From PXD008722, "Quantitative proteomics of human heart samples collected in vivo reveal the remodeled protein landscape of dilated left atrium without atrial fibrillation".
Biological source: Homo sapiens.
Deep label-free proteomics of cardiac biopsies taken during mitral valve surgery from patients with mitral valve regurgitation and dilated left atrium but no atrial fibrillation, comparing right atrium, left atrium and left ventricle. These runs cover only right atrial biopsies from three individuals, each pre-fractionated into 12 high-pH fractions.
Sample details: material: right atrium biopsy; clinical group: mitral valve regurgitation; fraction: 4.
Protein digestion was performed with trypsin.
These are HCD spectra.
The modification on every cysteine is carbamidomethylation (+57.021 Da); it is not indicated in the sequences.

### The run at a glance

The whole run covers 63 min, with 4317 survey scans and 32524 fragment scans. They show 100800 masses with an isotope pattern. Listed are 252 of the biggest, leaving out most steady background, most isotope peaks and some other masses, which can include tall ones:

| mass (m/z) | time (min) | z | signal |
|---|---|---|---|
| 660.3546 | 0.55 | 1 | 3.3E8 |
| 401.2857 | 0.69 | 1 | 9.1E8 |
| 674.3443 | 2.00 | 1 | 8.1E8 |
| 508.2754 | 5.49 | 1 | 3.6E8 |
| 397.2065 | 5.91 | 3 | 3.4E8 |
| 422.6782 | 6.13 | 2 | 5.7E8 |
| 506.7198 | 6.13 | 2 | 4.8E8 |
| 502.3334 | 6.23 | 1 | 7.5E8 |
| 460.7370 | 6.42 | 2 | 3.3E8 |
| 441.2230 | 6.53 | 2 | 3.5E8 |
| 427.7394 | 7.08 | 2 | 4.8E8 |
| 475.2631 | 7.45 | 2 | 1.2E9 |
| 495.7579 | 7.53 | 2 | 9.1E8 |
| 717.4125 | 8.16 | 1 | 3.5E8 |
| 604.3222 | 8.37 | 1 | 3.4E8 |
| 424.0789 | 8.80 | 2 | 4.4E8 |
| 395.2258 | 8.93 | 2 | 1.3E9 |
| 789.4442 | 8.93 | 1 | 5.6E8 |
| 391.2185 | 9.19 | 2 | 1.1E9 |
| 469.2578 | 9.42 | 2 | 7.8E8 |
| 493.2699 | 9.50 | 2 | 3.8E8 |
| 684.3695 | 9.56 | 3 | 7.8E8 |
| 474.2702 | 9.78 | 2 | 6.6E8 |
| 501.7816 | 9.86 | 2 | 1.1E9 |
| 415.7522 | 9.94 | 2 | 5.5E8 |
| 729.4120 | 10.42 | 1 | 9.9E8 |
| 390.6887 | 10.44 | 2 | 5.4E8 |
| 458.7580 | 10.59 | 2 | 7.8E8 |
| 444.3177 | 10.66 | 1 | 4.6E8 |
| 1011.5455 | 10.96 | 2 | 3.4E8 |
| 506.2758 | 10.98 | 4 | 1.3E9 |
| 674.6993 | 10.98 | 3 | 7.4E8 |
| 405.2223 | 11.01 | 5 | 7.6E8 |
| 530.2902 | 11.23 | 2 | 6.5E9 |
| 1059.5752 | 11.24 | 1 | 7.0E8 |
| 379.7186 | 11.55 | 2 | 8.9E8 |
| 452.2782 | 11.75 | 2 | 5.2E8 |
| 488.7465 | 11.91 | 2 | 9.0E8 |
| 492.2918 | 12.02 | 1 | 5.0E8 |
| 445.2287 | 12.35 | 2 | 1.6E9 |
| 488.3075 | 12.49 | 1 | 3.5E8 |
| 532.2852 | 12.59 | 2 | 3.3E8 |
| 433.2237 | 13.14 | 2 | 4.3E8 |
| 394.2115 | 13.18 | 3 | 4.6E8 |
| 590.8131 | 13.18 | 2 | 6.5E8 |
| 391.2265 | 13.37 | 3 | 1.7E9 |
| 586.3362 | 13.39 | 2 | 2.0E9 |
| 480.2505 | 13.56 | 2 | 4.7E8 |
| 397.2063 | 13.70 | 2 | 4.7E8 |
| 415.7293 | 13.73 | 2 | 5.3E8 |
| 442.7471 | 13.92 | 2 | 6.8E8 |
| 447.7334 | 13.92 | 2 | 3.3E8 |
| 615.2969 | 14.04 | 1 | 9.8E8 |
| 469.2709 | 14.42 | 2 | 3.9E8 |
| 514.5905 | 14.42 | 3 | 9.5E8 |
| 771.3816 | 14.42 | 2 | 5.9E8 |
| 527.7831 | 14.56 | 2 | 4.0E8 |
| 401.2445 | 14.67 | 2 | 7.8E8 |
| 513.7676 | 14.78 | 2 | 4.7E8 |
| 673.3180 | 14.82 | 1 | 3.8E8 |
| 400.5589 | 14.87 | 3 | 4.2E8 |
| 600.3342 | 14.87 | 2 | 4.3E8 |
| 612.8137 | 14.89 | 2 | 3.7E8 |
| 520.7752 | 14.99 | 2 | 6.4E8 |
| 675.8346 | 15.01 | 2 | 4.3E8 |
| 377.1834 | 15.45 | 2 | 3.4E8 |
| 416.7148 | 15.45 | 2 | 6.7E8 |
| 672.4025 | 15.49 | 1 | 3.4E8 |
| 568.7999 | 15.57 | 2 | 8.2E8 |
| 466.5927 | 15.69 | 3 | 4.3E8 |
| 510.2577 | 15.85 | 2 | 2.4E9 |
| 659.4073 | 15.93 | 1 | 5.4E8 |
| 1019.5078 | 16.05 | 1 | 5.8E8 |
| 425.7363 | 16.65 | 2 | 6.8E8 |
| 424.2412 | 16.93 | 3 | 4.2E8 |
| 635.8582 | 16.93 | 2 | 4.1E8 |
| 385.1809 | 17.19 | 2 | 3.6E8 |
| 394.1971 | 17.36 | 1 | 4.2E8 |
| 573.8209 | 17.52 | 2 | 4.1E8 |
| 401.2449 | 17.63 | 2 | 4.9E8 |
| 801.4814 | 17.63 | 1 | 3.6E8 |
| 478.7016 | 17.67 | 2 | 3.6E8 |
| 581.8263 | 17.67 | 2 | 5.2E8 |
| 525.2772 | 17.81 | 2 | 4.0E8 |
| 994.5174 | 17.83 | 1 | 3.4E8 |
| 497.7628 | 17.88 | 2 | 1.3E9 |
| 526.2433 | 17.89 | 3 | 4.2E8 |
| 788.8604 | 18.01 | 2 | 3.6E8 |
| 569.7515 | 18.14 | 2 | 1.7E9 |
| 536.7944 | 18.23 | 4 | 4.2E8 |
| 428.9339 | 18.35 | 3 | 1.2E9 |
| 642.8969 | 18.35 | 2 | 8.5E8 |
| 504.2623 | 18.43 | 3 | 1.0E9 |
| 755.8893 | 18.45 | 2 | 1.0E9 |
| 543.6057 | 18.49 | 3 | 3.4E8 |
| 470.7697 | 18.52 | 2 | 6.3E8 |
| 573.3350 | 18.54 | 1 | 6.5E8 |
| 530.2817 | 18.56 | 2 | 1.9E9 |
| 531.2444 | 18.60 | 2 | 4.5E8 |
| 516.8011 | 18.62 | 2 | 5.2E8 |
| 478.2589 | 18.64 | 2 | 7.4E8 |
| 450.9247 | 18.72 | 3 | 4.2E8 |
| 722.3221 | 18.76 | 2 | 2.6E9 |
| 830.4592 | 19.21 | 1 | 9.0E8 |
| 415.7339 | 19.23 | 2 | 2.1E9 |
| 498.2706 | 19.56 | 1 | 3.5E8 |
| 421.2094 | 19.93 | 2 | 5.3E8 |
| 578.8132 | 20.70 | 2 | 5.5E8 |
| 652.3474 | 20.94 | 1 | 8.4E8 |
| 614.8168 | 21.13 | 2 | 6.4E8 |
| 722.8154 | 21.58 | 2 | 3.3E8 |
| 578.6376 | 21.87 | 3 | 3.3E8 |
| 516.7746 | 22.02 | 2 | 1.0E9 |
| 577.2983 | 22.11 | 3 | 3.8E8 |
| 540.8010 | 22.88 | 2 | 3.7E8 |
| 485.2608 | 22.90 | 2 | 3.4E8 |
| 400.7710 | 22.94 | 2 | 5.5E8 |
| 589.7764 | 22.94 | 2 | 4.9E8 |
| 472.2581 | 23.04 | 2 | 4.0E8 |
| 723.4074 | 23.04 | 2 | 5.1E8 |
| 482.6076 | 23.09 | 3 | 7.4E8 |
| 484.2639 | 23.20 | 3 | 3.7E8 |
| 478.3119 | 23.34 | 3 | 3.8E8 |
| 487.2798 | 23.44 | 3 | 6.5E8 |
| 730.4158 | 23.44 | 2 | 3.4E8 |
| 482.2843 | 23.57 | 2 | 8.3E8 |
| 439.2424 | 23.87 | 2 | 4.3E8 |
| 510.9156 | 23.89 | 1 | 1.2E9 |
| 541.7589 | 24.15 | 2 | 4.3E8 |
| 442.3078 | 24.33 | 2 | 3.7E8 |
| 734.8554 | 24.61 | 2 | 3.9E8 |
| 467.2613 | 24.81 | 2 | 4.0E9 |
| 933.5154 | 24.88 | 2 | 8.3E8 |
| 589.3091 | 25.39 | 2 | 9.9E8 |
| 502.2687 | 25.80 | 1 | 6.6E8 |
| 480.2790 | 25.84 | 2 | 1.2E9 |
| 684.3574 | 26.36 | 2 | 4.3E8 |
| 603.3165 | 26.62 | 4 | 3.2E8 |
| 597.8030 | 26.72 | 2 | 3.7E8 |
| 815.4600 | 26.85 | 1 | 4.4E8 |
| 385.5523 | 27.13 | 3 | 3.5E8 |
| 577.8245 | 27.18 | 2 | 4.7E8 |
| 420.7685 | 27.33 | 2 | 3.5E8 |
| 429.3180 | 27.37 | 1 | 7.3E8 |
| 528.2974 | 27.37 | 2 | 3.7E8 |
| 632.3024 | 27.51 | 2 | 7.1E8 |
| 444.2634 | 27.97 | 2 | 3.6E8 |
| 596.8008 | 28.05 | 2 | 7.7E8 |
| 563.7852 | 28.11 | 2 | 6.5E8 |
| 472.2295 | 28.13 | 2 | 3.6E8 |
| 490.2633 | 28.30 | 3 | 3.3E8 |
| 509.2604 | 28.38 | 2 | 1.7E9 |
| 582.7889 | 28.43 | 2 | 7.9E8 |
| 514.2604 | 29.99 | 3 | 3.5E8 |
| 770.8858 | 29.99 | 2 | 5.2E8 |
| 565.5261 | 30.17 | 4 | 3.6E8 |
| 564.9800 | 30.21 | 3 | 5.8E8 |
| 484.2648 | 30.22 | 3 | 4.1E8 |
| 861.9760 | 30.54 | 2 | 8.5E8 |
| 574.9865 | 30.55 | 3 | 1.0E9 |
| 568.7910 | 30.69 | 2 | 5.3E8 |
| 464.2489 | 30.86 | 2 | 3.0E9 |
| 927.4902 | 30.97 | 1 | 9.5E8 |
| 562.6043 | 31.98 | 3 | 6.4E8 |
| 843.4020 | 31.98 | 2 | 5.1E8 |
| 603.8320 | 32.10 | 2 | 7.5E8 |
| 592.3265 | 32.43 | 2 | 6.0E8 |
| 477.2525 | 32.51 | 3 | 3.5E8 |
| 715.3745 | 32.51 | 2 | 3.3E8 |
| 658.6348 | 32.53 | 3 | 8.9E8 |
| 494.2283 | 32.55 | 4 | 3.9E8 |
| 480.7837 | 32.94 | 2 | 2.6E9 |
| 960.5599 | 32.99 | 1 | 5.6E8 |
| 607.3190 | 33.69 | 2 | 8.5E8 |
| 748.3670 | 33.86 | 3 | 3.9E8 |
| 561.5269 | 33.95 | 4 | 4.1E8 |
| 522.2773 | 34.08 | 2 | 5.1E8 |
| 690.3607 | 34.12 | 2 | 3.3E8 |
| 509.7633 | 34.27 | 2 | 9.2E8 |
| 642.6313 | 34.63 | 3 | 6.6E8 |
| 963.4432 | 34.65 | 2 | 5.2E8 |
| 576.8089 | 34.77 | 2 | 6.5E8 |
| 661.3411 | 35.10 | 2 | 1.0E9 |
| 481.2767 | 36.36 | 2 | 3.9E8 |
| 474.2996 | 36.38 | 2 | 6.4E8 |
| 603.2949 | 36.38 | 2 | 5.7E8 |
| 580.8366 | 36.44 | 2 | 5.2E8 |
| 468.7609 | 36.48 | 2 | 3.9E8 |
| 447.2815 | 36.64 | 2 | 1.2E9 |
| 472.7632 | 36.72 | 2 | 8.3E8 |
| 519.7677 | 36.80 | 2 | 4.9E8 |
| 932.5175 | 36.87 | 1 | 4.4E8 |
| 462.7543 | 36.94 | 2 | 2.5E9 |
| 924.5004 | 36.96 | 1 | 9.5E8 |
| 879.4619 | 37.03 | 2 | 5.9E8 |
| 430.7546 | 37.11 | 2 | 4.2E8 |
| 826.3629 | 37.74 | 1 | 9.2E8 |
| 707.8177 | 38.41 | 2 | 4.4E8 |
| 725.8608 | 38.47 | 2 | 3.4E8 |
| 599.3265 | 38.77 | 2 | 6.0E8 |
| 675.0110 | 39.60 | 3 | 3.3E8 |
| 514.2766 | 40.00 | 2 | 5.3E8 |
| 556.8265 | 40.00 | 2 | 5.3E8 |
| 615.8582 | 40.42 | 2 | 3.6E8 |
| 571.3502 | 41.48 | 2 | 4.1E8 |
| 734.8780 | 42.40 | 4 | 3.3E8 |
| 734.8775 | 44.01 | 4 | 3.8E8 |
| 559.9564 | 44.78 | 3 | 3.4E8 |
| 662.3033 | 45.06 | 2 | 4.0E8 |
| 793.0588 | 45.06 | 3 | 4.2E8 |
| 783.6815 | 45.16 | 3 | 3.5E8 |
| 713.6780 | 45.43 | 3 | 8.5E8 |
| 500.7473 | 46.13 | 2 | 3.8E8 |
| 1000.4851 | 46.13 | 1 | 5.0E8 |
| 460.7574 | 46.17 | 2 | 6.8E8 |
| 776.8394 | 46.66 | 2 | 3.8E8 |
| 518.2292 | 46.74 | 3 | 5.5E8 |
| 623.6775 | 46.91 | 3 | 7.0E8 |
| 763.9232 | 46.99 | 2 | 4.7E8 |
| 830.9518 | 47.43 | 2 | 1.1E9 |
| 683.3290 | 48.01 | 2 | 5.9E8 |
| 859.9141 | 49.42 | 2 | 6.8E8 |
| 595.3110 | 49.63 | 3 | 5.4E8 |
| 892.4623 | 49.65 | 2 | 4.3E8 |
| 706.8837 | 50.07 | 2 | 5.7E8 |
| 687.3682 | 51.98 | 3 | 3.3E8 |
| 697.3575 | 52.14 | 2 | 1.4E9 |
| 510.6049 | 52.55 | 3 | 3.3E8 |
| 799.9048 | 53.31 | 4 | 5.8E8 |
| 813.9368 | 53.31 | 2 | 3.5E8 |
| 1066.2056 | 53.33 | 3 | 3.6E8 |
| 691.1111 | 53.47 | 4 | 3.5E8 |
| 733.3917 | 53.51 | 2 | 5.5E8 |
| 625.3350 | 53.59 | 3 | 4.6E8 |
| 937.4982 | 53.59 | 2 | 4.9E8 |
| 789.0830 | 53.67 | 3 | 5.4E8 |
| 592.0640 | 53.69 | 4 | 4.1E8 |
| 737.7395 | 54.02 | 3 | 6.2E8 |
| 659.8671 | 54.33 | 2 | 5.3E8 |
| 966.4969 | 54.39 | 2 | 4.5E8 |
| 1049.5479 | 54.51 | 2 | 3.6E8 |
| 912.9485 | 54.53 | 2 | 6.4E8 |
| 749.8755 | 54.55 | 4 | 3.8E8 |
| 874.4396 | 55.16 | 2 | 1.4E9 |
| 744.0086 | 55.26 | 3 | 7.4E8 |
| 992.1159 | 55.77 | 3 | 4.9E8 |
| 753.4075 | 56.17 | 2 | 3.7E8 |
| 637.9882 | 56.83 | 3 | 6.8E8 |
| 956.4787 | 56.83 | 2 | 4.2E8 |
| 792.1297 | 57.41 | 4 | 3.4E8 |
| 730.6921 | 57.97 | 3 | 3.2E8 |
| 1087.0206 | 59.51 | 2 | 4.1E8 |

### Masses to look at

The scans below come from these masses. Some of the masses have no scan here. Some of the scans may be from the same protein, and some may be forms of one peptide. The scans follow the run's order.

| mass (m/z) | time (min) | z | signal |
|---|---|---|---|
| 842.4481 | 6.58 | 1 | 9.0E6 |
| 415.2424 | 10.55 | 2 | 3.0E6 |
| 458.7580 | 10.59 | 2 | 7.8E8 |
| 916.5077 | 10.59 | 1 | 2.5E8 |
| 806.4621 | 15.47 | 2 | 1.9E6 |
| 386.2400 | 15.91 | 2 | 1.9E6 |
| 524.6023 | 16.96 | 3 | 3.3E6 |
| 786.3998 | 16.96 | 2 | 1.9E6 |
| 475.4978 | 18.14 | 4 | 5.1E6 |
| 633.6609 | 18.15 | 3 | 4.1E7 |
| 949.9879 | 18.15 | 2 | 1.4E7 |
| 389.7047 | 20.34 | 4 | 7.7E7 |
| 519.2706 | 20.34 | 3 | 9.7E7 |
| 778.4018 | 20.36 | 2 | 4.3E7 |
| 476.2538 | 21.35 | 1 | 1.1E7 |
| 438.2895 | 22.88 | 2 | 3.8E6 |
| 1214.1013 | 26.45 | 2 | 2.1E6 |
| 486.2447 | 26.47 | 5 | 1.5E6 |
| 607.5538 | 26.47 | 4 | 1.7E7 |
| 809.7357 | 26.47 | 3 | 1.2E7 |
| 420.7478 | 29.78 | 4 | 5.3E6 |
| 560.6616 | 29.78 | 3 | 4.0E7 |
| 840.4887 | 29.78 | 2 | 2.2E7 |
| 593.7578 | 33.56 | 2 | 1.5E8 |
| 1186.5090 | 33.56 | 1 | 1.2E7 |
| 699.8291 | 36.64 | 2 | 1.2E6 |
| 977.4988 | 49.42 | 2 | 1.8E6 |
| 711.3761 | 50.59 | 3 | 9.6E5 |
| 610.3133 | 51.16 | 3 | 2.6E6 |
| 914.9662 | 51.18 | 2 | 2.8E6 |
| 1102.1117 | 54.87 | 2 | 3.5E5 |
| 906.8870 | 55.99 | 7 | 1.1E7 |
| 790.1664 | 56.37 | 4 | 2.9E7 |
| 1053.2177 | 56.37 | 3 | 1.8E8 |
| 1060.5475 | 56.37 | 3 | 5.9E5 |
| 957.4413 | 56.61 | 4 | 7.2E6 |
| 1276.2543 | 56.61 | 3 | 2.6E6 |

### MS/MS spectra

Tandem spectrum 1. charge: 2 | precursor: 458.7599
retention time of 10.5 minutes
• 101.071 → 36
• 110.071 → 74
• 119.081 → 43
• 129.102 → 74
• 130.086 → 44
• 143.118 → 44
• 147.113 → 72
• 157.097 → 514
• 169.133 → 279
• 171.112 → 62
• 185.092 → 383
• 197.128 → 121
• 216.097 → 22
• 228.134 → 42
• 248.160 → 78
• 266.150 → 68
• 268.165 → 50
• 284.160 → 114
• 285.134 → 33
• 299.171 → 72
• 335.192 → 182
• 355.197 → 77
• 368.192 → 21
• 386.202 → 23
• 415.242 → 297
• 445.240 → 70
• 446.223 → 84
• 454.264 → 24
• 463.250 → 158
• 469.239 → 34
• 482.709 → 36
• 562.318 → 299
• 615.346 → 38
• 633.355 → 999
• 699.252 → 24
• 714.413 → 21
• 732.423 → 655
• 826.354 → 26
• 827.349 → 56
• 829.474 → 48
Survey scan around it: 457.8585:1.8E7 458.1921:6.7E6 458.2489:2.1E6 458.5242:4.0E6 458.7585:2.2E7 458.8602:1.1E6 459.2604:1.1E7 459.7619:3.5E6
Annotated peaks: imm. Q (101.071); y1-H2O (129.102); y1-NH3 (130.086); internal VA-CO (143.118); y1 (147.113); a2 (157.097); internal PV-CO (169.133); internal VA (171.112); b2 (185.092); internal PV (197.128); internal QS (216.097); internal VQ (228.134); y2 (248.160); b3-H2O (266.150); internal PVA (268.165); b3 (284.160); internal AVQ (299.171); y3 (335.192); b4 (355.197); internal AVQS (386.202); y8 2+ (415.242); y4-H2O (445.240); y4-NH3 (446.223); b5 (454.264); y4 (463.250); y5 (562.318); y6-H2O (615.346); y6 (633.355); y7-H2O (714.413); y7 (732.423); y8 (829.474)
Top hit: SPVAVQSTK [99%]
From: Delta(3,5)-Delta(2,4)-dienoyl-CoA isomerase, mitochondrial (ECH1, Q13011)

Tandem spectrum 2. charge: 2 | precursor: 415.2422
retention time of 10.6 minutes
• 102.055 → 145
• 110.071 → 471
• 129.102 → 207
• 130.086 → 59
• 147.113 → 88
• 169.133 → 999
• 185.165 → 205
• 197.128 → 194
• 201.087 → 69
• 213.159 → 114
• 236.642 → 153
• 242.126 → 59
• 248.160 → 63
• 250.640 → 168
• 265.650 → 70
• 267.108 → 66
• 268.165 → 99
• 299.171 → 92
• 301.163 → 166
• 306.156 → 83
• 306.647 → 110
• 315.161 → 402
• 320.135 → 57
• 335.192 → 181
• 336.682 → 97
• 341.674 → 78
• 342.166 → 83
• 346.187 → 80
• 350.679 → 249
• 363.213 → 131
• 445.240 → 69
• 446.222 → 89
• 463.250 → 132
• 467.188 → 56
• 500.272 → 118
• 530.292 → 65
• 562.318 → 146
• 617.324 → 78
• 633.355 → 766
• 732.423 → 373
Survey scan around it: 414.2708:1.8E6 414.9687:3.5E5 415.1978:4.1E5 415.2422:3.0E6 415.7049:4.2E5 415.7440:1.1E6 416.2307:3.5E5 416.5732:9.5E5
Relative to scan 1, the neutral mass is about 87.04 Da lighter. Recurring here: that scan's y1, y2, y3, y4, y5, y6 and y7. Shifted by that mass: scan 1's b3 to 197.128 (b2 here), b4 to 268.165 (b3 here).
Annotated peaks: y1-H2O (129.102); y1-NH3 (130.086); y1 (147.113); a2 (169.133); b2 (197.128); y2 (248.160); b3 (268.165); internal AVQ (299.171); y3 (335.192); y4-H2O (445.240); y4-NH3 (446.222); y4 (463.250); y5 (562.318); y6 (633.355); y7 (732.423)
Top hit: PVAVQSTK [99%]
From: Delta(3,5)-Delta(2,4)-dienoyl-CoA isomerase, mitochondrial (ECH1, Q13011)

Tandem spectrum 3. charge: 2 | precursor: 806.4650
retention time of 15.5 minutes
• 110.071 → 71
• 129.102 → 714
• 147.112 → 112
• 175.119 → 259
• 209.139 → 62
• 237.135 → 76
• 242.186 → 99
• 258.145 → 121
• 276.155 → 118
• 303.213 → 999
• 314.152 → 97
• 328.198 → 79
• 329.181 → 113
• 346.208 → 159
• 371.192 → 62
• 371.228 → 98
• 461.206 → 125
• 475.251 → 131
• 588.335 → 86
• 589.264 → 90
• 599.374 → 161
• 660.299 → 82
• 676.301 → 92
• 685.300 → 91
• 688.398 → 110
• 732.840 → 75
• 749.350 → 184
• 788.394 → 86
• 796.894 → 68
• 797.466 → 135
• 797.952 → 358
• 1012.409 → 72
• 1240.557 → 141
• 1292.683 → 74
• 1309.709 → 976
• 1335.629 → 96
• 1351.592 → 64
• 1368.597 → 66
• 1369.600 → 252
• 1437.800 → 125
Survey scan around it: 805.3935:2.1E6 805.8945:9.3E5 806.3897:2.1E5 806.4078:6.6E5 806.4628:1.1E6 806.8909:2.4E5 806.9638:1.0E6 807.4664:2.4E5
Annotated peaks: imm. H (110.071); y1 (175.119); a2 (209.139); b2 (237.135); y2 (303.213); y11 2+ (688.398); precursor-NH3 2+ (797.952); b11-NH3 (1292.683); b11 (1309.709); b12 (1437.800)
Top hit: HVLHVQLNRPN(+0.98)KR [30%]
From: Delta(3,5)-Delta(2,4)-dienoyl-CoA isomerase, mitochondrial (ECH1, Q13011), if the peptide is right

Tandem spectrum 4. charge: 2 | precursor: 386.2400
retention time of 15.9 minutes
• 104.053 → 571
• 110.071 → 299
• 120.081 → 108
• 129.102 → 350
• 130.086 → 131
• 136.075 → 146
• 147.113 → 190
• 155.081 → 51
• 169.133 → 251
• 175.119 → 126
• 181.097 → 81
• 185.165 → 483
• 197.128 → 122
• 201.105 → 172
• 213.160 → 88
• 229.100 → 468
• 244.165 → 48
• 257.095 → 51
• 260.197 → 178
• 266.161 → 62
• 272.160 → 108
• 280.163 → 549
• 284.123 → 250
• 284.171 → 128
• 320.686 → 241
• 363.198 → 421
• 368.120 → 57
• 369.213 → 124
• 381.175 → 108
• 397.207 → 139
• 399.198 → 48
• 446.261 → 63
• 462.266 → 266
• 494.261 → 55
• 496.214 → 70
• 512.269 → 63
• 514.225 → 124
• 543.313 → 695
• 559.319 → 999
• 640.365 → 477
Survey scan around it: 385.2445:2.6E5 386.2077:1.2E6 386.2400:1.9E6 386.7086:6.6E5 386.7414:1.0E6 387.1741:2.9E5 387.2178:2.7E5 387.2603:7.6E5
Annotated peaks: y1 (175.119); a2 (185.165); b2 (213.160); y5 2+ (280.163); y3 (363.198); y4 (462.266); y5 (559.319)
Top hit: VIPVTSR [55%]
From: DNA-directed RNA polymerase II subunit RPB3 (POLR2C, P19387), if the peptide is right

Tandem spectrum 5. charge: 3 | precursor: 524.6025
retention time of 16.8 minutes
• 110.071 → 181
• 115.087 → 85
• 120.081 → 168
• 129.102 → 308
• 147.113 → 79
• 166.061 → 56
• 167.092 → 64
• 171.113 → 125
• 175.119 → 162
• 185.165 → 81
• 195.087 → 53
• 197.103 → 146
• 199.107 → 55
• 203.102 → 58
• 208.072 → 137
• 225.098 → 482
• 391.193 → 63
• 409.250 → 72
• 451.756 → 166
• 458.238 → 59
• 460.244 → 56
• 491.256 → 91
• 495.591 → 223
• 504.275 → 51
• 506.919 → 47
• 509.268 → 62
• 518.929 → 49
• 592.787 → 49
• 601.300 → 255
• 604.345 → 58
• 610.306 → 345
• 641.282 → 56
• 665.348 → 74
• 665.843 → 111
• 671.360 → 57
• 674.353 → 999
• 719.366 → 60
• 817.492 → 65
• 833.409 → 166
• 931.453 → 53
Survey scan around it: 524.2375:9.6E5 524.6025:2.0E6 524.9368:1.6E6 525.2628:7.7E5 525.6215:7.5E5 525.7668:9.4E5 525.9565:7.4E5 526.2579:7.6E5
Annotated peaks: imm. H (110.071); y1 (175.119); a2 (197.103); b2 (225.098); y3 (391.193); y7 2+ (451.756); y11 3+ (495.591); y4 (504.275); y8 2+ (509.268); precursor-NH3 3+ (518.929); y9-H2O 2+ (601.300); y9 2+ (610.306); y10-H2O 2+ (665.348); y10-NH3 2+ (665.843); y10 2+ (674.353)
Top hit: SHKW(+15.99)DRELISER [90%]
From: Hemopexin (HPX, P02790)

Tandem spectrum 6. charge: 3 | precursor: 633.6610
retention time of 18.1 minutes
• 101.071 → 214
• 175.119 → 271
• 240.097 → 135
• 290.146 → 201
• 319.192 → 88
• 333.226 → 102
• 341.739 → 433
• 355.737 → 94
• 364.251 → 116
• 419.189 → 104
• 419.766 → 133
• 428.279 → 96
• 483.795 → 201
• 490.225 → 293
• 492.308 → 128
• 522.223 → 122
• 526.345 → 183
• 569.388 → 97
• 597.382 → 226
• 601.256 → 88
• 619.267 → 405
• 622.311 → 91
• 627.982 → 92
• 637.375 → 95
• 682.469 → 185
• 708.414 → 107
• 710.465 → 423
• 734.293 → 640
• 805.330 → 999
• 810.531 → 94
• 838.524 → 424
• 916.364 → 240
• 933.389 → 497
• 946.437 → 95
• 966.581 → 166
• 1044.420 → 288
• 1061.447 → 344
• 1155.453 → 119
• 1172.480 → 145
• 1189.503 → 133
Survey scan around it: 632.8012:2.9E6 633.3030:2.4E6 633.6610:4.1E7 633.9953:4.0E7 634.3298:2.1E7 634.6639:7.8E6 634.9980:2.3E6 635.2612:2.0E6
Annotated peaks: imm. Q (101.071); y1 (175.119); y2 (290.146); b6 2+ (355.737); y3 (419.189); b7 2+ (419.766); b8 2+ (483.795); y4 (490.225); y9-H2O 2+ (522.223); b4 (526.345); a5 (569.388); b5 (597.382); y5-H2O (601.256); y5 (619.267); precursor-NH3 3+ (627.982); a6 (682.469); b6 (710.465); y6 (734.293); y7 (805.330); a7 (810.531); b7 (838.524); y8-NH3 (916.364); y8 (933.389); b8 (966.581); y9-NH3 (1044.420); y9 (1061.447); y10-NH3 (1172.480); y10 (1189.503)
Top hit: RKIQALQQQADEAEDR [99%]
From: Tropomyosin alpha-4 chain (TPM4, P67936)

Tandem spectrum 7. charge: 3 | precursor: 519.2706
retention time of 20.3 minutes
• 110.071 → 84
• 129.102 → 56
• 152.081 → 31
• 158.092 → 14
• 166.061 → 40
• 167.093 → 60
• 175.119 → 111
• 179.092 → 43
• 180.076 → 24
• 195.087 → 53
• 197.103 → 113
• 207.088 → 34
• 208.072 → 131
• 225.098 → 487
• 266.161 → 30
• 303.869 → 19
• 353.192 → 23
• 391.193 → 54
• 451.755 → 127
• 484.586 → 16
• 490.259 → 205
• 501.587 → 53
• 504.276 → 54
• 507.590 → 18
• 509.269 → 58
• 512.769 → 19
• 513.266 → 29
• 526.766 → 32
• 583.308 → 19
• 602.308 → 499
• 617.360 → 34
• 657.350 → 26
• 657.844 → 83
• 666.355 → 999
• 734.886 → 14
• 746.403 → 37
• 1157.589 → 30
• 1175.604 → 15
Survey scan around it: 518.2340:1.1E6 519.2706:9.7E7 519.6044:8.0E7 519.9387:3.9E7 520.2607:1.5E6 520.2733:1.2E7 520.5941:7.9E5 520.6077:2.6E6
Against scan 5, the neutral mass is about 16.00 Da lighter. The peaks in common include that scan's b2, y1, y3, y4, y7 2+ and y8 2+. Moved by the same mass, divided by the ion's charge: scan 5's y9 2+ to 602.308, y10 2+ to 666.355, y11 3+ to 490.259.
Annotated peaks: imm. H (110.071); y1-NH3 (158.092); y1 (175.119); a2 (197.103); b2-H2O (207.088); b2 (225.098); internal HK (266.161); b3 (353.192); y3 (391.193); y7 2+ (451.755); y11 3+ (490.259); y4 (504.276); y8 2+ (509.269); precursor-H2O 3+ (513.266); b8 2+ (526.766); b9 2+ (583.308); y9 2+ (602.308); y5 (617.360); y10-H2O 2+ (657.350); y10-NH3 2+ (657.844); y10 2+ (666.355); y11 2+ (734.886); y6 (746.403)
Top hit: SHKWDRELISER [99%]
From: Hemopexin (HPX, P02790)

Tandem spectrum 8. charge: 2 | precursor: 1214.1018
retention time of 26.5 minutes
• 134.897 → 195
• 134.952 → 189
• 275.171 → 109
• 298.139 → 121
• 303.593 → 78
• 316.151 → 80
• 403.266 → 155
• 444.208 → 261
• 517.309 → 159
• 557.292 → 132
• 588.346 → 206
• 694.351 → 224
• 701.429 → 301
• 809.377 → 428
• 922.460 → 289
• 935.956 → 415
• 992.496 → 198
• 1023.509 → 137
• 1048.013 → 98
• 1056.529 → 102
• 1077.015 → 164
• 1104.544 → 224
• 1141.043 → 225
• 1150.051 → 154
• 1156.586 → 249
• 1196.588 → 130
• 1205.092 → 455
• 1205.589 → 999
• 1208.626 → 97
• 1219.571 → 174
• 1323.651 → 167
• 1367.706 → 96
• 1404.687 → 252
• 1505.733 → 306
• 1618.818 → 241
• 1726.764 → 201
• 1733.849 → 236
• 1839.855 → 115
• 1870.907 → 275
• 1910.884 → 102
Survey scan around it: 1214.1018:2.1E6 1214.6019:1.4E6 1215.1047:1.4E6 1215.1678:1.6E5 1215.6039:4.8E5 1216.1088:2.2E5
Annotated peaks: y3 (275.171); b3-H2O (298.139); b3 (316.151); y4 (403.266); b4 (444.208); y5 (517.309); b5 (557.292); y6 (588.346); b6 (694.351); y7 (701.429); b7 (809.377); b8 (922.460); y17 2+ (935.956); y18 2+ (992.496); b9 (1023.509); y19-NH3 2+ (1048.013); y19 2+ (1056.529); b19 2+ (1077.015); y10 (1104.544); b21 2+ (1141.043); y21 2+ (1156.586); precursor-H2O 2+ (1205.092); precursor-NH3 2+ (1205.589); b11 (1208.626); y11 (1219.571); b12 (1323.651); y13 (1404.687); y14 (1505.733); y15 (1618.818); b15 (1726.764); y16 (1733.849); b16 (1839.855); y17 (1870.907); b17 (1910.884)
Top hit: DTVQIHDITGKDCQDIANKGAK [99%]
From: Fibrinogen gamma chain (FGG, P02679)

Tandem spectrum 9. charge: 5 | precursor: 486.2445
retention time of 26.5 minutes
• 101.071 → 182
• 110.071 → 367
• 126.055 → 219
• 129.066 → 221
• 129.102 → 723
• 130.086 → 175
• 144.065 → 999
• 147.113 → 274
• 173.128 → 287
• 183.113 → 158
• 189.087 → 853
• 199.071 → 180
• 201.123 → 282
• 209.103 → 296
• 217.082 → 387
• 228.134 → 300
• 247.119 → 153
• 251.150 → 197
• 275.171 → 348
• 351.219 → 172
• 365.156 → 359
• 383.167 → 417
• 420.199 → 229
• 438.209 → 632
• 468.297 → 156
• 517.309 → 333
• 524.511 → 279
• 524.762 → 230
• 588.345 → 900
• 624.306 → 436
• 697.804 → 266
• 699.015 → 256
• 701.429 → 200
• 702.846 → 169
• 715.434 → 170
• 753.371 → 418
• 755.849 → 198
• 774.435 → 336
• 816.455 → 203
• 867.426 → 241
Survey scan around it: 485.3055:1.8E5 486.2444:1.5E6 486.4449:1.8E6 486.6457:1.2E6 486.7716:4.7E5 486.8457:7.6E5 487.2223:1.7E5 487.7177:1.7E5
The same neutral mass as scan 8, at another charge and at about the same time. Shared peaks include scan 8's y3, y5, y6 and y7.
Annotated peaks: imm. Q (101.071); imm. H (110.071); internal GA (129.066); y1-H2O (129.102); y1-NH3 (130.086); y1 (147.113); a2 (189.087); b2-H2O (199.071); y2-NH3 (201.123); b2 (217.082); internal VQ (228.134); internal IH (251.150); y3 (275.171); y7 2+ (351.219); y5 (517.309); y6 (588.345); y17 3+ (624.306); y7 (701.429); y13 2+ (702.846); y14 2+ (753.371); y8 (816.455); y16 2+ (867.426)
Top hit: DTVQIHDITGKDCQDIANKGAK [99%]
From: Fibrinogen gamma chain (FGG, P02679)

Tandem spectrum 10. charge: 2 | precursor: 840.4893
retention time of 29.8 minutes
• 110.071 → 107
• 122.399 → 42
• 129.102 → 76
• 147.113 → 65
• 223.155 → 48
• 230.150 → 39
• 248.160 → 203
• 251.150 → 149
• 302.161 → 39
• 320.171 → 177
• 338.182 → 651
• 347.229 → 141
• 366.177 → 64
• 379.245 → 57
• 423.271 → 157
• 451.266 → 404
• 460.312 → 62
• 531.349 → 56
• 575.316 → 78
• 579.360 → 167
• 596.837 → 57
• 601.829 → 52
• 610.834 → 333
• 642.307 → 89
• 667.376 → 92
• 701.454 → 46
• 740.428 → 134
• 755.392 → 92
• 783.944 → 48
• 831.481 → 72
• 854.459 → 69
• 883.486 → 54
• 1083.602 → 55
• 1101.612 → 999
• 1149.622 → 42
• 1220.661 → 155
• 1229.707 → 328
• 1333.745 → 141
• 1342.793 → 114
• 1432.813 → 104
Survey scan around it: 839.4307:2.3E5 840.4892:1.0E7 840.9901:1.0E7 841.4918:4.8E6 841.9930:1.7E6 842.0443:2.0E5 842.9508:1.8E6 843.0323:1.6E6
Annotated peaks: imm. H (110.071); y1-H2O (129.102); y1 (147.113); internal HL-CO (223.155); y2-H2O (230.150); y2 (248.160); internal HL (251.150); b3-H2O (320.171); b3 (338.182); y3 (347.229); internal HLK (379.245); a4 (423.271); b4 (451.266); y4 (460.312); y5 (531.349); b11 2+ (575.316); b5 (579.360); b12-H2O 2+ (601.829); b12 2+ (610.834); b13 2+ (667.376); y7 (701.454); y14 2+ (740.428); y15 2+ (783.944); precursor-H2O 2+ (831.481); y11-H2O (1083.602); y11 (1101.612); b11 (1149.622); b12 (1220.661); y12 (1229.707); b13 (1333.745); y13 (1342.793); b14 (1432.813)
Top hit: LSHLKPSSEGLAIVTK [99%]
From: RNA-binding protein RO60 (RO60, P10155)

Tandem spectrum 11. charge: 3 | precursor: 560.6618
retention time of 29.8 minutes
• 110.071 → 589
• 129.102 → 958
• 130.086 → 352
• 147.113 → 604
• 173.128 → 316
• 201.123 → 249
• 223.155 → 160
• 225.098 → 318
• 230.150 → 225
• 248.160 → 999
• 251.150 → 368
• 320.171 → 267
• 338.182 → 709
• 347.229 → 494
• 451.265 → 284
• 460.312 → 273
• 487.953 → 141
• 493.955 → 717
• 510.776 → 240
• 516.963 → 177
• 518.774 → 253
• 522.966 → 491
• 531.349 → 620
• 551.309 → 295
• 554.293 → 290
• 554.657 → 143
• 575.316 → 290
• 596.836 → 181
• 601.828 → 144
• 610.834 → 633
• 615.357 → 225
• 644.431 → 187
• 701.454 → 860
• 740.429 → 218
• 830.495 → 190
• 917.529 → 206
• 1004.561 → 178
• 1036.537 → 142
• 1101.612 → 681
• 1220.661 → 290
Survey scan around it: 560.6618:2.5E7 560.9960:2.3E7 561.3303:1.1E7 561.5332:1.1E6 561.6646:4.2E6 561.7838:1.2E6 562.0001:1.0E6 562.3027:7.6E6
Same neutral mass as scan 10, at another charge and at about the same time. The peaks in common include that scan's y1, y2, y3, y4, y5, y7, y11 and y14 2+.
Annotated peaks: imm. H (110.071); y1-H2O (129.102); y1-NH3 (130.086); y1 (147.113); a2 (173.128); b2 (201.123); internal HL-CO (223.155); internal SH (225.098); y2-H2O (230.150); y2 (248.160); internal HL (251.150); b3-H2O (320.171); b3 (338.182); y3 (347.229); b4 (451.265); y4 (460.312); y14 3+ (493.955); b10 2+ (518.774); y15 3+ (522.966); y5 (531.349); y11 2+ (551.309); precursor-H2O 3+ (554.657); b11 2+ (575.316); b12-H2O 2+ (601.828); b12 2+ (610.834); y12 2+ (615.357); y6 (644.431); y7 (701.454); y14 2+ (740.429); y8 (830.495); y9 (917.529); y10 (1004.561); b10 (1036.537); y11 (1101.612); b12 (1220.661)
Top hit: LSHLKPSSEGLAIVTK [99%]
From: RNA-binding protein RO60 (RO60, P10155)

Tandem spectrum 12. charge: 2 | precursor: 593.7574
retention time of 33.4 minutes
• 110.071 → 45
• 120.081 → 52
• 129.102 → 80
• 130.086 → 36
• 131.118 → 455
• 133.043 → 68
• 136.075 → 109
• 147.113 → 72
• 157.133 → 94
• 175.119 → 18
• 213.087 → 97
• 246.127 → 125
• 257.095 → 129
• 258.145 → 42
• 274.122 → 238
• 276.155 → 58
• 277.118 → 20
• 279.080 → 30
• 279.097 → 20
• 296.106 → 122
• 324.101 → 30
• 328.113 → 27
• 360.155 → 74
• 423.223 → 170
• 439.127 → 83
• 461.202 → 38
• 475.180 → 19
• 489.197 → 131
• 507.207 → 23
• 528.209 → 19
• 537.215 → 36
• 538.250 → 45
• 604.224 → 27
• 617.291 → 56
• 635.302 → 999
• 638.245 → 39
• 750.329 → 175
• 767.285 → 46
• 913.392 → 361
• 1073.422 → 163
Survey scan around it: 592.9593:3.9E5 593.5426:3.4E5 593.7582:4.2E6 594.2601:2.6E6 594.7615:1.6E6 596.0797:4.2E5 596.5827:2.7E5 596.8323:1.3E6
Annotated peaks: imm. F (120.081); y1-H2O (129.102); y1-NH3 (130.086); imm. C(cam) (133.043); imm. Y (136.075); y1 (147.113); internal DP (213.087); a2 (246.127); y2-H2O (258.145); b2 (274.122); y2 (276.155); internal FE (277.118); internal YD (279.097); internal CY-CO (296.106); internal CY (324.101); internal DPD (328.113); internal PDF (360.155); y3 (423.223); internal CYD (439.127); internal DPDF (475.180); internal PDFE (489.197); y8-H2O 2+ (528.209); y8 2+ (537.215); y4 (538.250); y5-H2O (617.291); y5 (635.302); y6 (750.329); y7 (913.392); y8 (1073.422)
Top hit: LCYDPDFEK [99%]
From: Glutathione S-transferase Mu 2 (GSTM2, P28161) (or a close relative)

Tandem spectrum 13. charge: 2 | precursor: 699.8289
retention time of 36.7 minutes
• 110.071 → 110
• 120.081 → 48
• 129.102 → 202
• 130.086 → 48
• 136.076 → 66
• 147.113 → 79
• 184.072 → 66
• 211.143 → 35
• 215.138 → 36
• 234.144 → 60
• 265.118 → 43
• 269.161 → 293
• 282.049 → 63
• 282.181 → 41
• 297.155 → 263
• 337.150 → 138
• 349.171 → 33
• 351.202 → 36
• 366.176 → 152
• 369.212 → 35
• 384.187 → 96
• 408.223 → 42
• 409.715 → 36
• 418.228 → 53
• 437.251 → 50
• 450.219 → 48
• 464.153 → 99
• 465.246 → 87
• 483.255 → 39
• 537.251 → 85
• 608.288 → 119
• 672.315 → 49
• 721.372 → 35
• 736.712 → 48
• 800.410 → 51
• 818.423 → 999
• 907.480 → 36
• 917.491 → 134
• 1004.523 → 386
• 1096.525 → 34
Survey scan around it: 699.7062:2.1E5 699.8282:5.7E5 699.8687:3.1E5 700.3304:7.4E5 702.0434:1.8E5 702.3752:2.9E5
Annotated peaks: y1-H2O (129.102); y1-NH3 (130.086); y1 (147.113); b2-H3PO4 (184.072); internal PI (211.143); b2 (282.049); internal PIA (282.181); b3-H3PO4 (297.155); y3 (349.171); internal PIAS (369.212); b4-H3PO4 (384.187); y8 2+ (409.715); y4 (450.219); b4-H2O (464.153); b5-H3PO4 (483.255); y5 (537.251); y6 (608.288); y7 (721.372); y8-H2O (800.410); y8 (818.423); y9 (917.491); y10 (1004.523)
Top hit: NS(+79.97)ISVPIASTSDK [98%]
From: Perilipin-1 (PLIN1, O60240)

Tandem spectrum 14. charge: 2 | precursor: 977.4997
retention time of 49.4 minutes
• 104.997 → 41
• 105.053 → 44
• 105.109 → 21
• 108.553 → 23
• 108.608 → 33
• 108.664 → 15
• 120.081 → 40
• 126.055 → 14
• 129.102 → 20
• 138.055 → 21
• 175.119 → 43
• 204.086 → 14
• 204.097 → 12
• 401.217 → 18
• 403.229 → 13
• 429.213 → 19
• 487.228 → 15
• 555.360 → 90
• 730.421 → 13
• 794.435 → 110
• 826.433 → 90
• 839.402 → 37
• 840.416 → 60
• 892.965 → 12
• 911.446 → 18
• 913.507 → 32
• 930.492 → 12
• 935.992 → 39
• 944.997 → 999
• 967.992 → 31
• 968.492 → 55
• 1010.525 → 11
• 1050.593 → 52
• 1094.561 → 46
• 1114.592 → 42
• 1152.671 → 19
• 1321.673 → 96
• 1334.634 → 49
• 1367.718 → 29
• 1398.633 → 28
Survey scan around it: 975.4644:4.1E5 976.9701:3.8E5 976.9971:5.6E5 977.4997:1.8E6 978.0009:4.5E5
Annotated peaks: imm. F (120.081); y1 (175.119); y5 (555.360); y14-CH4SO 2+ (794.435); y14 2+ (826.433); b7 (839.402); precursor-CH4SO 2+ (944.997); precursor-H2O 2+ (967.992); precursor-NH3 2+ (968.492); y10-CH4SO (1050.593); y10 (1114.592); b12-CH4SO (1334.634); b12 (1398.633)
Top hit: VSDSFFRPSVM(+15.99)EPILGR isolated at M+1 [85%]
From: Perilipin-1 (PLIN1, O60240)

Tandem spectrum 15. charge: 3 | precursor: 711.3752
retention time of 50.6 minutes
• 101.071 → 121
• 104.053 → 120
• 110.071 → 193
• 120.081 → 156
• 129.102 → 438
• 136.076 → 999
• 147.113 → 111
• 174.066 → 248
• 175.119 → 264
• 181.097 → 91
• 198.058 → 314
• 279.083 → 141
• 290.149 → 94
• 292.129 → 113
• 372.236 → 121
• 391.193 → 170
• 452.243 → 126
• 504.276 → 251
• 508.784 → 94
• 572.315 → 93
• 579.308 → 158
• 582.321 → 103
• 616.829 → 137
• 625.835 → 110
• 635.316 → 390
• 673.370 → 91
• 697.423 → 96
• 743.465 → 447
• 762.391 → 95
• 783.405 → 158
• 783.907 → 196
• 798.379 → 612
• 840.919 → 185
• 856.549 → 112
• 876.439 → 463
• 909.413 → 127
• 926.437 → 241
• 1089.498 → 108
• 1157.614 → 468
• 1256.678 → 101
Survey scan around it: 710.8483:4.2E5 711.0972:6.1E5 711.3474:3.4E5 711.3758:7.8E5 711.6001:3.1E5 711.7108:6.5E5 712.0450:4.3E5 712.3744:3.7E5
Annotated peaks: imm. M (104.053); y1-H2O (129.102); y1 (147.113); b2 (279.083); y11 2+ (579.308); y7 (762.391); b15-H2O 2+ (783.405); b15-NH3 2+ (783.907); b16-H2O 2+ (840.919); b8 (876.439); y11 (1157.614); b12 (1256.678)
Top hit: MM(+15.99)AN(+0.98)GILKVPAINVNDSVTK [55%] or M(+15.99)MAN(+0.98)GILKVPAINVNDSVTK [30%]
These differ only in where the modification sits.
From: Adenosylhomocysteinase (AHCY, P23526)

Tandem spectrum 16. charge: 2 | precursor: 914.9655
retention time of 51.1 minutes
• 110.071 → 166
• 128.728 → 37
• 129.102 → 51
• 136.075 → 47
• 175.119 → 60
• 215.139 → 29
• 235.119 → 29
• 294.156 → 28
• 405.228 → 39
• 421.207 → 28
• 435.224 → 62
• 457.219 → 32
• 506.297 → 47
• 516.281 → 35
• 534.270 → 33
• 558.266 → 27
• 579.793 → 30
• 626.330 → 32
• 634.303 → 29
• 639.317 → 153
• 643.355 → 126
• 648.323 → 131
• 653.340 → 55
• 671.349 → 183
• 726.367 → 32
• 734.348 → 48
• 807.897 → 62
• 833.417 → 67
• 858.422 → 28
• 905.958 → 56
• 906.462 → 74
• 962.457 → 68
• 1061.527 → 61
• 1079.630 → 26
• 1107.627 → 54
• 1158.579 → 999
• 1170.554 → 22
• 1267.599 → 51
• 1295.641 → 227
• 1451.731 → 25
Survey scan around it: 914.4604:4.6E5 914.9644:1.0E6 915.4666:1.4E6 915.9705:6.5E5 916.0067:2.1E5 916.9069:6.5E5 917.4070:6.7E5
Annotated peaks: imm. H (110.071); imm. Y (136.075); y1 (175.119); b2 (215.139); internal HP (235.119); internal GVH (294.156); y3 (405.228); internal TYGV (421.207); b4 (435.224); internal YGVH (457.219); b5-H2O (516.281); y4 (534.270); y10 2+ (579.793); a6 (643.355); b6-H2O (653.340); b6 (671.349); y13 2+ (726.367); y6 (734.348); y14 2+ (807.897); y7 (833.417); y15 2+ (858.422); precursor-H2O 2+ (905.958); precursor-H2O 2+ isotope (906.462); y8 (962.457); y9 (1061.527); y10 (1158.579); y13 (1451.731)
Top hit: LTYGVHPVEVAEEVMR [99%]
From: Dehydrogenase/reductase SDR family member 7C (DHRS7C, A6NNS2)

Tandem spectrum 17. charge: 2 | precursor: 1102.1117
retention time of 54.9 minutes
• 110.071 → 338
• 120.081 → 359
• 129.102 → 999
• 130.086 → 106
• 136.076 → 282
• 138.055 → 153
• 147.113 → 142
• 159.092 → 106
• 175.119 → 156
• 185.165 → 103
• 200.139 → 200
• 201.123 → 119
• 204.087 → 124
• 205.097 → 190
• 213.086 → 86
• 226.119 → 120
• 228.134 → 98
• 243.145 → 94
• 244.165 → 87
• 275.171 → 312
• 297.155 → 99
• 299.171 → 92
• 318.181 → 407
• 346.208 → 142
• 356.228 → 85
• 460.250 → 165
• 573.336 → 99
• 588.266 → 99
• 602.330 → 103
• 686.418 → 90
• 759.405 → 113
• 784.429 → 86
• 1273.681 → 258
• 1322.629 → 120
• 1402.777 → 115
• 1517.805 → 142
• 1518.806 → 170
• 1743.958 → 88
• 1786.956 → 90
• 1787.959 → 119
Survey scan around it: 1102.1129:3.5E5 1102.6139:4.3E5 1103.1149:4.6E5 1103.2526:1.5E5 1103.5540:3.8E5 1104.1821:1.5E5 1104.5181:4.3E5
Annotated peaks: imm. F (120.081); internal AK (200.139); internal SL (201.123); b2 (205.097); internal IN (228.134); y2 (275.171); internal INA (299.171); b3 (318.181); y3 (346.208); y4 (460.250); y5 (573.336); internal PEFVD (588.266); b7 (602.330); y6 (686.418); b15 2+ (759.405); b9-H2O (784.429); y11 (1273.681); b14 (1402.777); b15 (1517.805); b15 isotope (1518.806); b17 (1743.958); y17 (1786.956); y17 isotope (1787.959)
Top hit: GFLVGGASLKPEFVDIINAKQ [99%]
From: Triosephosphate isomerase (TPI1, P60174)

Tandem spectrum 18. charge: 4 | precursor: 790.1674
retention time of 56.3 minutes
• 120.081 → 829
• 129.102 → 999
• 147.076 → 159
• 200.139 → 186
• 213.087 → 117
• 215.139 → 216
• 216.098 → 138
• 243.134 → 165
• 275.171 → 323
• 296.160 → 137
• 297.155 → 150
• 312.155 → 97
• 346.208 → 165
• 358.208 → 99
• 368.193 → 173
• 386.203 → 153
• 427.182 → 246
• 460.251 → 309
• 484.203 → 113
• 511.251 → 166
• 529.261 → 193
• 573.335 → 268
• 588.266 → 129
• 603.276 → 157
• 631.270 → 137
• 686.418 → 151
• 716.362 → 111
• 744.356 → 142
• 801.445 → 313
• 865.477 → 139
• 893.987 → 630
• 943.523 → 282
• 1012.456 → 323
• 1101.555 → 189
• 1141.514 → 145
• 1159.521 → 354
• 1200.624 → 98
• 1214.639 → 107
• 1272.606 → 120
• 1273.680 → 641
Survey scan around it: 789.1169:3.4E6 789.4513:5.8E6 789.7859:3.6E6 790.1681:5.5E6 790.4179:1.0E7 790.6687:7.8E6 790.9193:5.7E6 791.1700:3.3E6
Against scan 17, the neutral mass is about 954.43 Da heavier. Recurring here: scan 17's y2, y3, y4, y5, y6 and y11. Shifted by that mass: that scan's b2 to 1159.521 (b11 here), b3 to 1272.606 (b12 here).
Annotated peaks: imm. F (120.081); y1 (147.076); internal AK (200.139); internal PD (213.087); a2 (215.139); internal SQ (216.098); b2 (243.134); y2 (275.171); b3-H2O (296.160); internal PDV (312.155); y3 (346.208); internal PDVD (427.182); y4 (460.251); internal PDVDG (484.203); b5-H2O (511.251); b5 (529.261); y5 (573.335); internal PEFVD (588.266); internal PDVDGF (631.270); y6 (686.418); y7 (801.445); y16 2+ (865.477); y17 2+ (893.987); y18 2+ (943.523); b10 (1012.456); b11-H2O (1141.514); b11 (1159.521); b12 (1272.606); y11 (1273.680)
Top hit: ELASQPDVDGFLVGGASLKPEFVDIINAKQ [99%]
From: Triosephosphate isomerase (TPI1, P60174)

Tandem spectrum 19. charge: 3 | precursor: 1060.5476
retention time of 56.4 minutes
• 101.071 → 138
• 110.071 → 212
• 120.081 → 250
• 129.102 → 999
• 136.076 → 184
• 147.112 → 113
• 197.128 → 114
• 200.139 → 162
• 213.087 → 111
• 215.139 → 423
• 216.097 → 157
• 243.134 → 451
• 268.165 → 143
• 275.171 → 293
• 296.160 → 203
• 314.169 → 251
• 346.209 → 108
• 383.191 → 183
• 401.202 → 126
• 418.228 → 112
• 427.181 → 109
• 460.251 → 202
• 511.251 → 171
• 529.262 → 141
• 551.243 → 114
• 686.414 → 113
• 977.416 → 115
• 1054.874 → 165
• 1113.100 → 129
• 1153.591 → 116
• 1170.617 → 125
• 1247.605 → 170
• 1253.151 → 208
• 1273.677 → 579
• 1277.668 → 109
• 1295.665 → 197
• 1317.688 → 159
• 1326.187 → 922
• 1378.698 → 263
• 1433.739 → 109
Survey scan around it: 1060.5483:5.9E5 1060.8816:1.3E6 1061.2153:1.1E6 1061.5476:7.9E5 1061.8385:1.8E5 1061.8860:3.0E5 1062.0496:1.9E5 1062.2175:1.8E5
Annotated peaks: imm. Q (101.071); imm. F (120.081); internal AK (200.139); internal PD (213.087); a2 (215.139); internal SQ (216.097); b2 (243.134); y2 (275.171); b3-H2O (296.160); b3 (314.169); y3 (346.209); b4-H2O (383.191); b4 (401.202); y4 (460.251); b5-H2O (511.251); b5 (529.262); y6 (686.414); b9 (977.416); precursor-NH3 3+ (1054.874); y22 2+ (1170.617); b24 2+ (1247.605); y11 (1273.677); y24 2+ (1277.668); y25-NH3 2+ (1317.688); y25 2+ (1326.187); y27 2+ (1433.739)
Top hit: ELASQPDVDGFLVGGASLKPEFVDIINAKQ with a sodium ion in place of a proton (+21.982 Da) (unlocalised) [40%]
From: Triosephosphate isomerase (TPI1, P60174), if the peptide is right

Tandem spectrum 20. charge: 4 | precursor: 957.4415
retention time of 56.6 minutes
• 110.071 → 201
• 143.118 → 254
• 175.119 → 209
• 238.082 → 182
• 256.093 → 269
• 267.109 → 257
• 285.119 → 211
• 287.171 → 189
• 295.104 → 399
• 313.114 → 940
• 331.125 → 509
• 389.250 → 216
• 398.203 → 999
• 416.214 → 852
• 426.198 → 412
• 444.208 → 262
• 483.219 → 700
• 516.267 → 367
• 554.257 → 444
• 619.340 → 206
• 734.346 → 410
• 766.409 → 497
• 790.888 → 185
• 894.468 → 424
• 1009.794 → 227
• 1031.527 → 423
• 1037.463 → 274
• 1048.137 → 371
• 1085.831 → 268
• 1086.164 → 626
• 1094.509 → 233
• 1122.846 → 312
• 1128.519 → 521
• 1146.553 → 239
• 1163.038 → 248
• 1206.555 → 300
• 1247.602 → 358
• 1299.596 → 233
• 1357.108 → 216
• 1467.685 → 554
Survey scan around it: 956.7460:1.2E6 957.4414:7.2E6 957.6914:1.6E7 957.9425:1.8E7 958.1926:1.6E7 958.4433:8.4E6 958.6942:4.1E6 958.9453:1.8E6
Annotated peaks: imm. H (110.071); y1 (175.119); b3-H2O (256.093); b4-H2O (313.114); b4 (331.125); y3 (389.250); a5 (416.214); b5-H2O (426.198); b5 (444.208); b6-H2O (483.219); y8 2+ (516.267); b7-H2O (554.257); y5 (619.340); y12 2+ (734.346); y6 (766.409); y13 2+ (790.888); y7 (894.468); y25 3+ (1009.794); y8 (1031.527); y26 3+ (1048.137); y27 3+ (1085.831); y27 3+ isotope (1086.164); y18 2+ (1094.509); y29 3+ (1128.519); y9 (1146.553); y19 2+ (1163.038); y20 2+ (1206.555); y10 (1247.602); y21 2+ (1299.596); y22 2+ (1357.108); y12 (1467.685)
Top hit: EGSGIGAIDSNLDWSHNFTNMLGYTDHQFTELTR [99%]
From: Citrate synthase, mitochondrial (CS, O75390)

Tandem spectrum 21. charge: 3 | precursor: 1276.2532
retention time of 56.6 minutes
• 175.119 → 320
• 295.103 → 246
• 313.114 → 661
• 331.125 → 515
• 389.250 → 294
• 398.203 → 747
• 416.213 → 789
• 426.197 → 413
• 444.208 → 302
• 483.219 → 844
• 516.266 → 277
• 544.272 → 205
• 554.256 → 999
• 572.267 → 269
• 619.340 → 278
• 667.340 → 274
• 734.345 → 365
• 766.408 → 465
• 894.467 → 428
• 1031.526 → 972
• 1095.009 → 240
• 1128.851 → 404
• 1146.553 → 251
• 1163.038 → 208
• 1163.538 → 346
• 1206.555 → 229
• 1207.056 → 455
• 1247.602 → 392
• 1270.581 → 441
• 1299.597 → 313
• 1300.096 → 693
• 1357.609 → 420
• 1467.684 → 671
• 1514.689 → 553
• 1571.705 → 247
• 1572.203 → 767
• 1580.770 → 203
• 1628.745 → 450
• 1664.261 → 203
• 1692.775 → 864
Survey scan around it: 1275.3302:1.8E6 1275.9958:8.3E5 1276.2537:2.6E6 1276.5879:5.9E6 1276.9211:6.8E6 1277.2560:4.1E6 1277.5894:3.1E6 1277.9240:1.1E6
The same neutral mass as scan 20, in a different charge state and at about the same time. Recurring here: that scan's y8 2+, y9, y10, y12, y12 2+, y19 2+, y20 2+ and y21 2+.
Annotated peaks: y1 (175.119); b4-H2O (313.114); b4 (331.125); y3 (389.250); a5 (416.213); b5-H2O (426.197); b5 (444.208); b6-H2O (483.219); y8 2+ (516.266); a7 (544.272); b7-H2O (554.256); b7 (572.267); y5 (619.340); b8-H2O (667.340); y12 2+ (734.345); y6 (766.408); y7 (894.467); y8 (1031.526); y9 (1146.553); y19 2+ (1163.038); y19 2+ isotope (1163.538); y20 2+ (1206.555); y20 2+ isotope (1207.056); y10 (1247.602); precursor-NH3 3+ (1270.581); y21 2+ (1299.597); y21 2+ isotope (1300.096); y12 (1467.684); y26 2+ (1571.705); y26 2+ isotope (1572.203); y13 (1580.770)
Top hit: EGSGIGAIDSNLDWSHNFTNMLGYTDHQFTELTR [99%]
From: Citrate synthase, mitochondrial (CS, O75390)

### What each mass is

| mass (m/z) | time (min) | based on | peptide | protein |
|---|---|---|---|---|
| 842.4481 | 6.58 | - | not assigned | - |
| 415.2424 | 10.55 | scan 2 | PVAVQSTK | ECH1 |
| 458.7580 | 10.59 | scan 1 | SPVAVQSTK | ECH1 |
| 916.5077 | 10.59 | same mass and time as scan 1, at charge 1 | SPVAVQSTK | ECH1 |
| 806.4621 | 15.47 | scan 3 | HVLHVQLNRPN(+0.98)KR (only a guess) | ECH1, if the peptide is right |
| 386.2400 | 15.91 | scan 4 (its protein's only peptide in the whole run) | VIPVTSR (uncertain) | POLR2C, if the peptide is right (rests on one peptide) |
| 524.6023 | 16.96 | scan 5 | SHKW(+15.99)DRELISER | HPX |
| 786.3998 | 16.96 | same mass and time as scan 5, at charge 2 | SHKW(+15.99)DRELISER | HPX |
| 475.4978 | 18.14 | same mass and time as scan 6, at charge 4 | RKIQALQQQADEAEDR | TPM4 |
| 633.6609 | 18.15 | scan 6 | RKIQALQQQADEAEDR | TPM4 |
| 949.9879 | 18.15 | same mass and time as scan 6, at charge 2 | RKIQALQQQADEAEDR | TPM4 |
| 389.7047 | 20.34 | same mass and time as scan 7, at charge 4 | SHKWDRELISER | HPX |
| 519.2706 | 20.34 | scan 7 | SHKWDRELISER | HPX |
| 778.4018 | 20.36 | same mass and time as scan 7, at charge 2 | SHKWDRELISER | HPX |
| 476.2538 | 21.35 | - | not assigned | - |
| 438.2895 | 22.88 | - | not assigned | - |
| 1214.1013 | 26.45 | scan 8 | DTVQIHDITGKDCQDIANKGAK | FGG |
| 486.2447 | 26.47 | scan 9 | DTVQIHDITGKDCQDIANKGAK | FGG |
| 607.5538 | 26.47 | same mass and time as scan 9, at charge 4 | DTVQIHDITGKDCQDIANKGAK | FGG |
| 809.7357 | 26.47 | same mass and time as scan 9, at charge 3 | DTVQIHDITGKDCQDIANKGAK | FGG |
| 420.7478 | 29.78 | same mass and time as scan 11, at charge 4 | LSHLKPSSEGLAIVTK | RO60 |
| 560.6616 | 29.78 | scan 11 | LSHLKPSSEGLAIVTK | RO60 |
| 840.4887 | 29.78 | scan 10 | LSHLKPSSEGLAIVTK | RO60 |
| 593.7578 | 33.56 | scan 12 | LCYDPDFEK | GSTM2 (or a close relative) |
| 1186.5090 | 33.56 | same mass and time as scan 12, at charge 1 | LCYDPDFEK | GSTM2 (or a close relative) |
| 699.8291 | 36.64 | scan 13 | NS(+79.97)ISVPIASTSDK | PLIN1 |
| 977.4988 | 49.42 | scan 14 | VSDSFFRPSVM(+15.99)EPILGR isolated at M+1 | PLIN1 |
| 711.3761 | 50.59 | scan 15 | MM(+15.99)AN(+0.98)GILKVPAINVNDSVTK (site uncertain) | AHCY |
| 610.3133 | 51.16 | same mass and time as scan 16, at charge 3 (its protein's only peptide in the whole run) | LTYGVHPVEVAEEVMR | DHRS7C (rests on one peptide) |
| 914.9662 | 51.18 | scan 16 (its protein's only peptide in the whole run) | LTYGVHPVEVAEEVMR | DHRS7C (rests on one peptide) |
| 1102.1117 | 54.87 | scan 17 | GFLVGGASLKPEFVDIINAKQ | TPI1 |
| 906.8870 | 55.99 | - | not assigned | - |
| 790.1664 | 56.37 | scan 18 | ELASQPDVDGFLVGGASLKPEFVDIINAKQ | TPI1 |
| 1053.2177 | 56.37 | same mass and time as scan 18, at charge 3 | ELASQPDVDGFLVGGASLKPEFVDIINAKQ | TPI1 |
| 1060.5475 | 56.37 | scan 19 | ELASQPDVDGFLVGGASLKPEFVDIINAKQ plus a sodium ion in place of a proton (+21.982 Da), site not determined (only a guess) | TPI1, if the peptide is right |
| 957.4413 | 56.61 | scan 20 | EGSGIGAIDSNLDWSHNFTNMLGYTDHQFTELTR | CS |
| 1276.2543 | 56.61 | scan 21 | EGSGIGAIDSNLDWSHNFTNMLGYTDHQFTELTR | CS |

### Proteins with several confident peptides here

- Scans 1 and 2: 2 peptides of Delta(3,5)-Delta(2,4)-dienoyl-CoA isomerase, mitochondrial (ECH1, Q13011). These scans cover residues 268-276 of its 328 residues. Scan 3 may belong here too.
- Scans 13 and 14: 2 peptides of Perilipin-1 (PLIN1, O60240). These scans cover residues 129-141 and 496-512 of its 522 residues.
- Scans 17 and 18: 2 peptides of Triosephosphate isomerase (TPI1, P60174). These scans cover residues 220-249 of its 249 residues. Scan 19 may belong here too.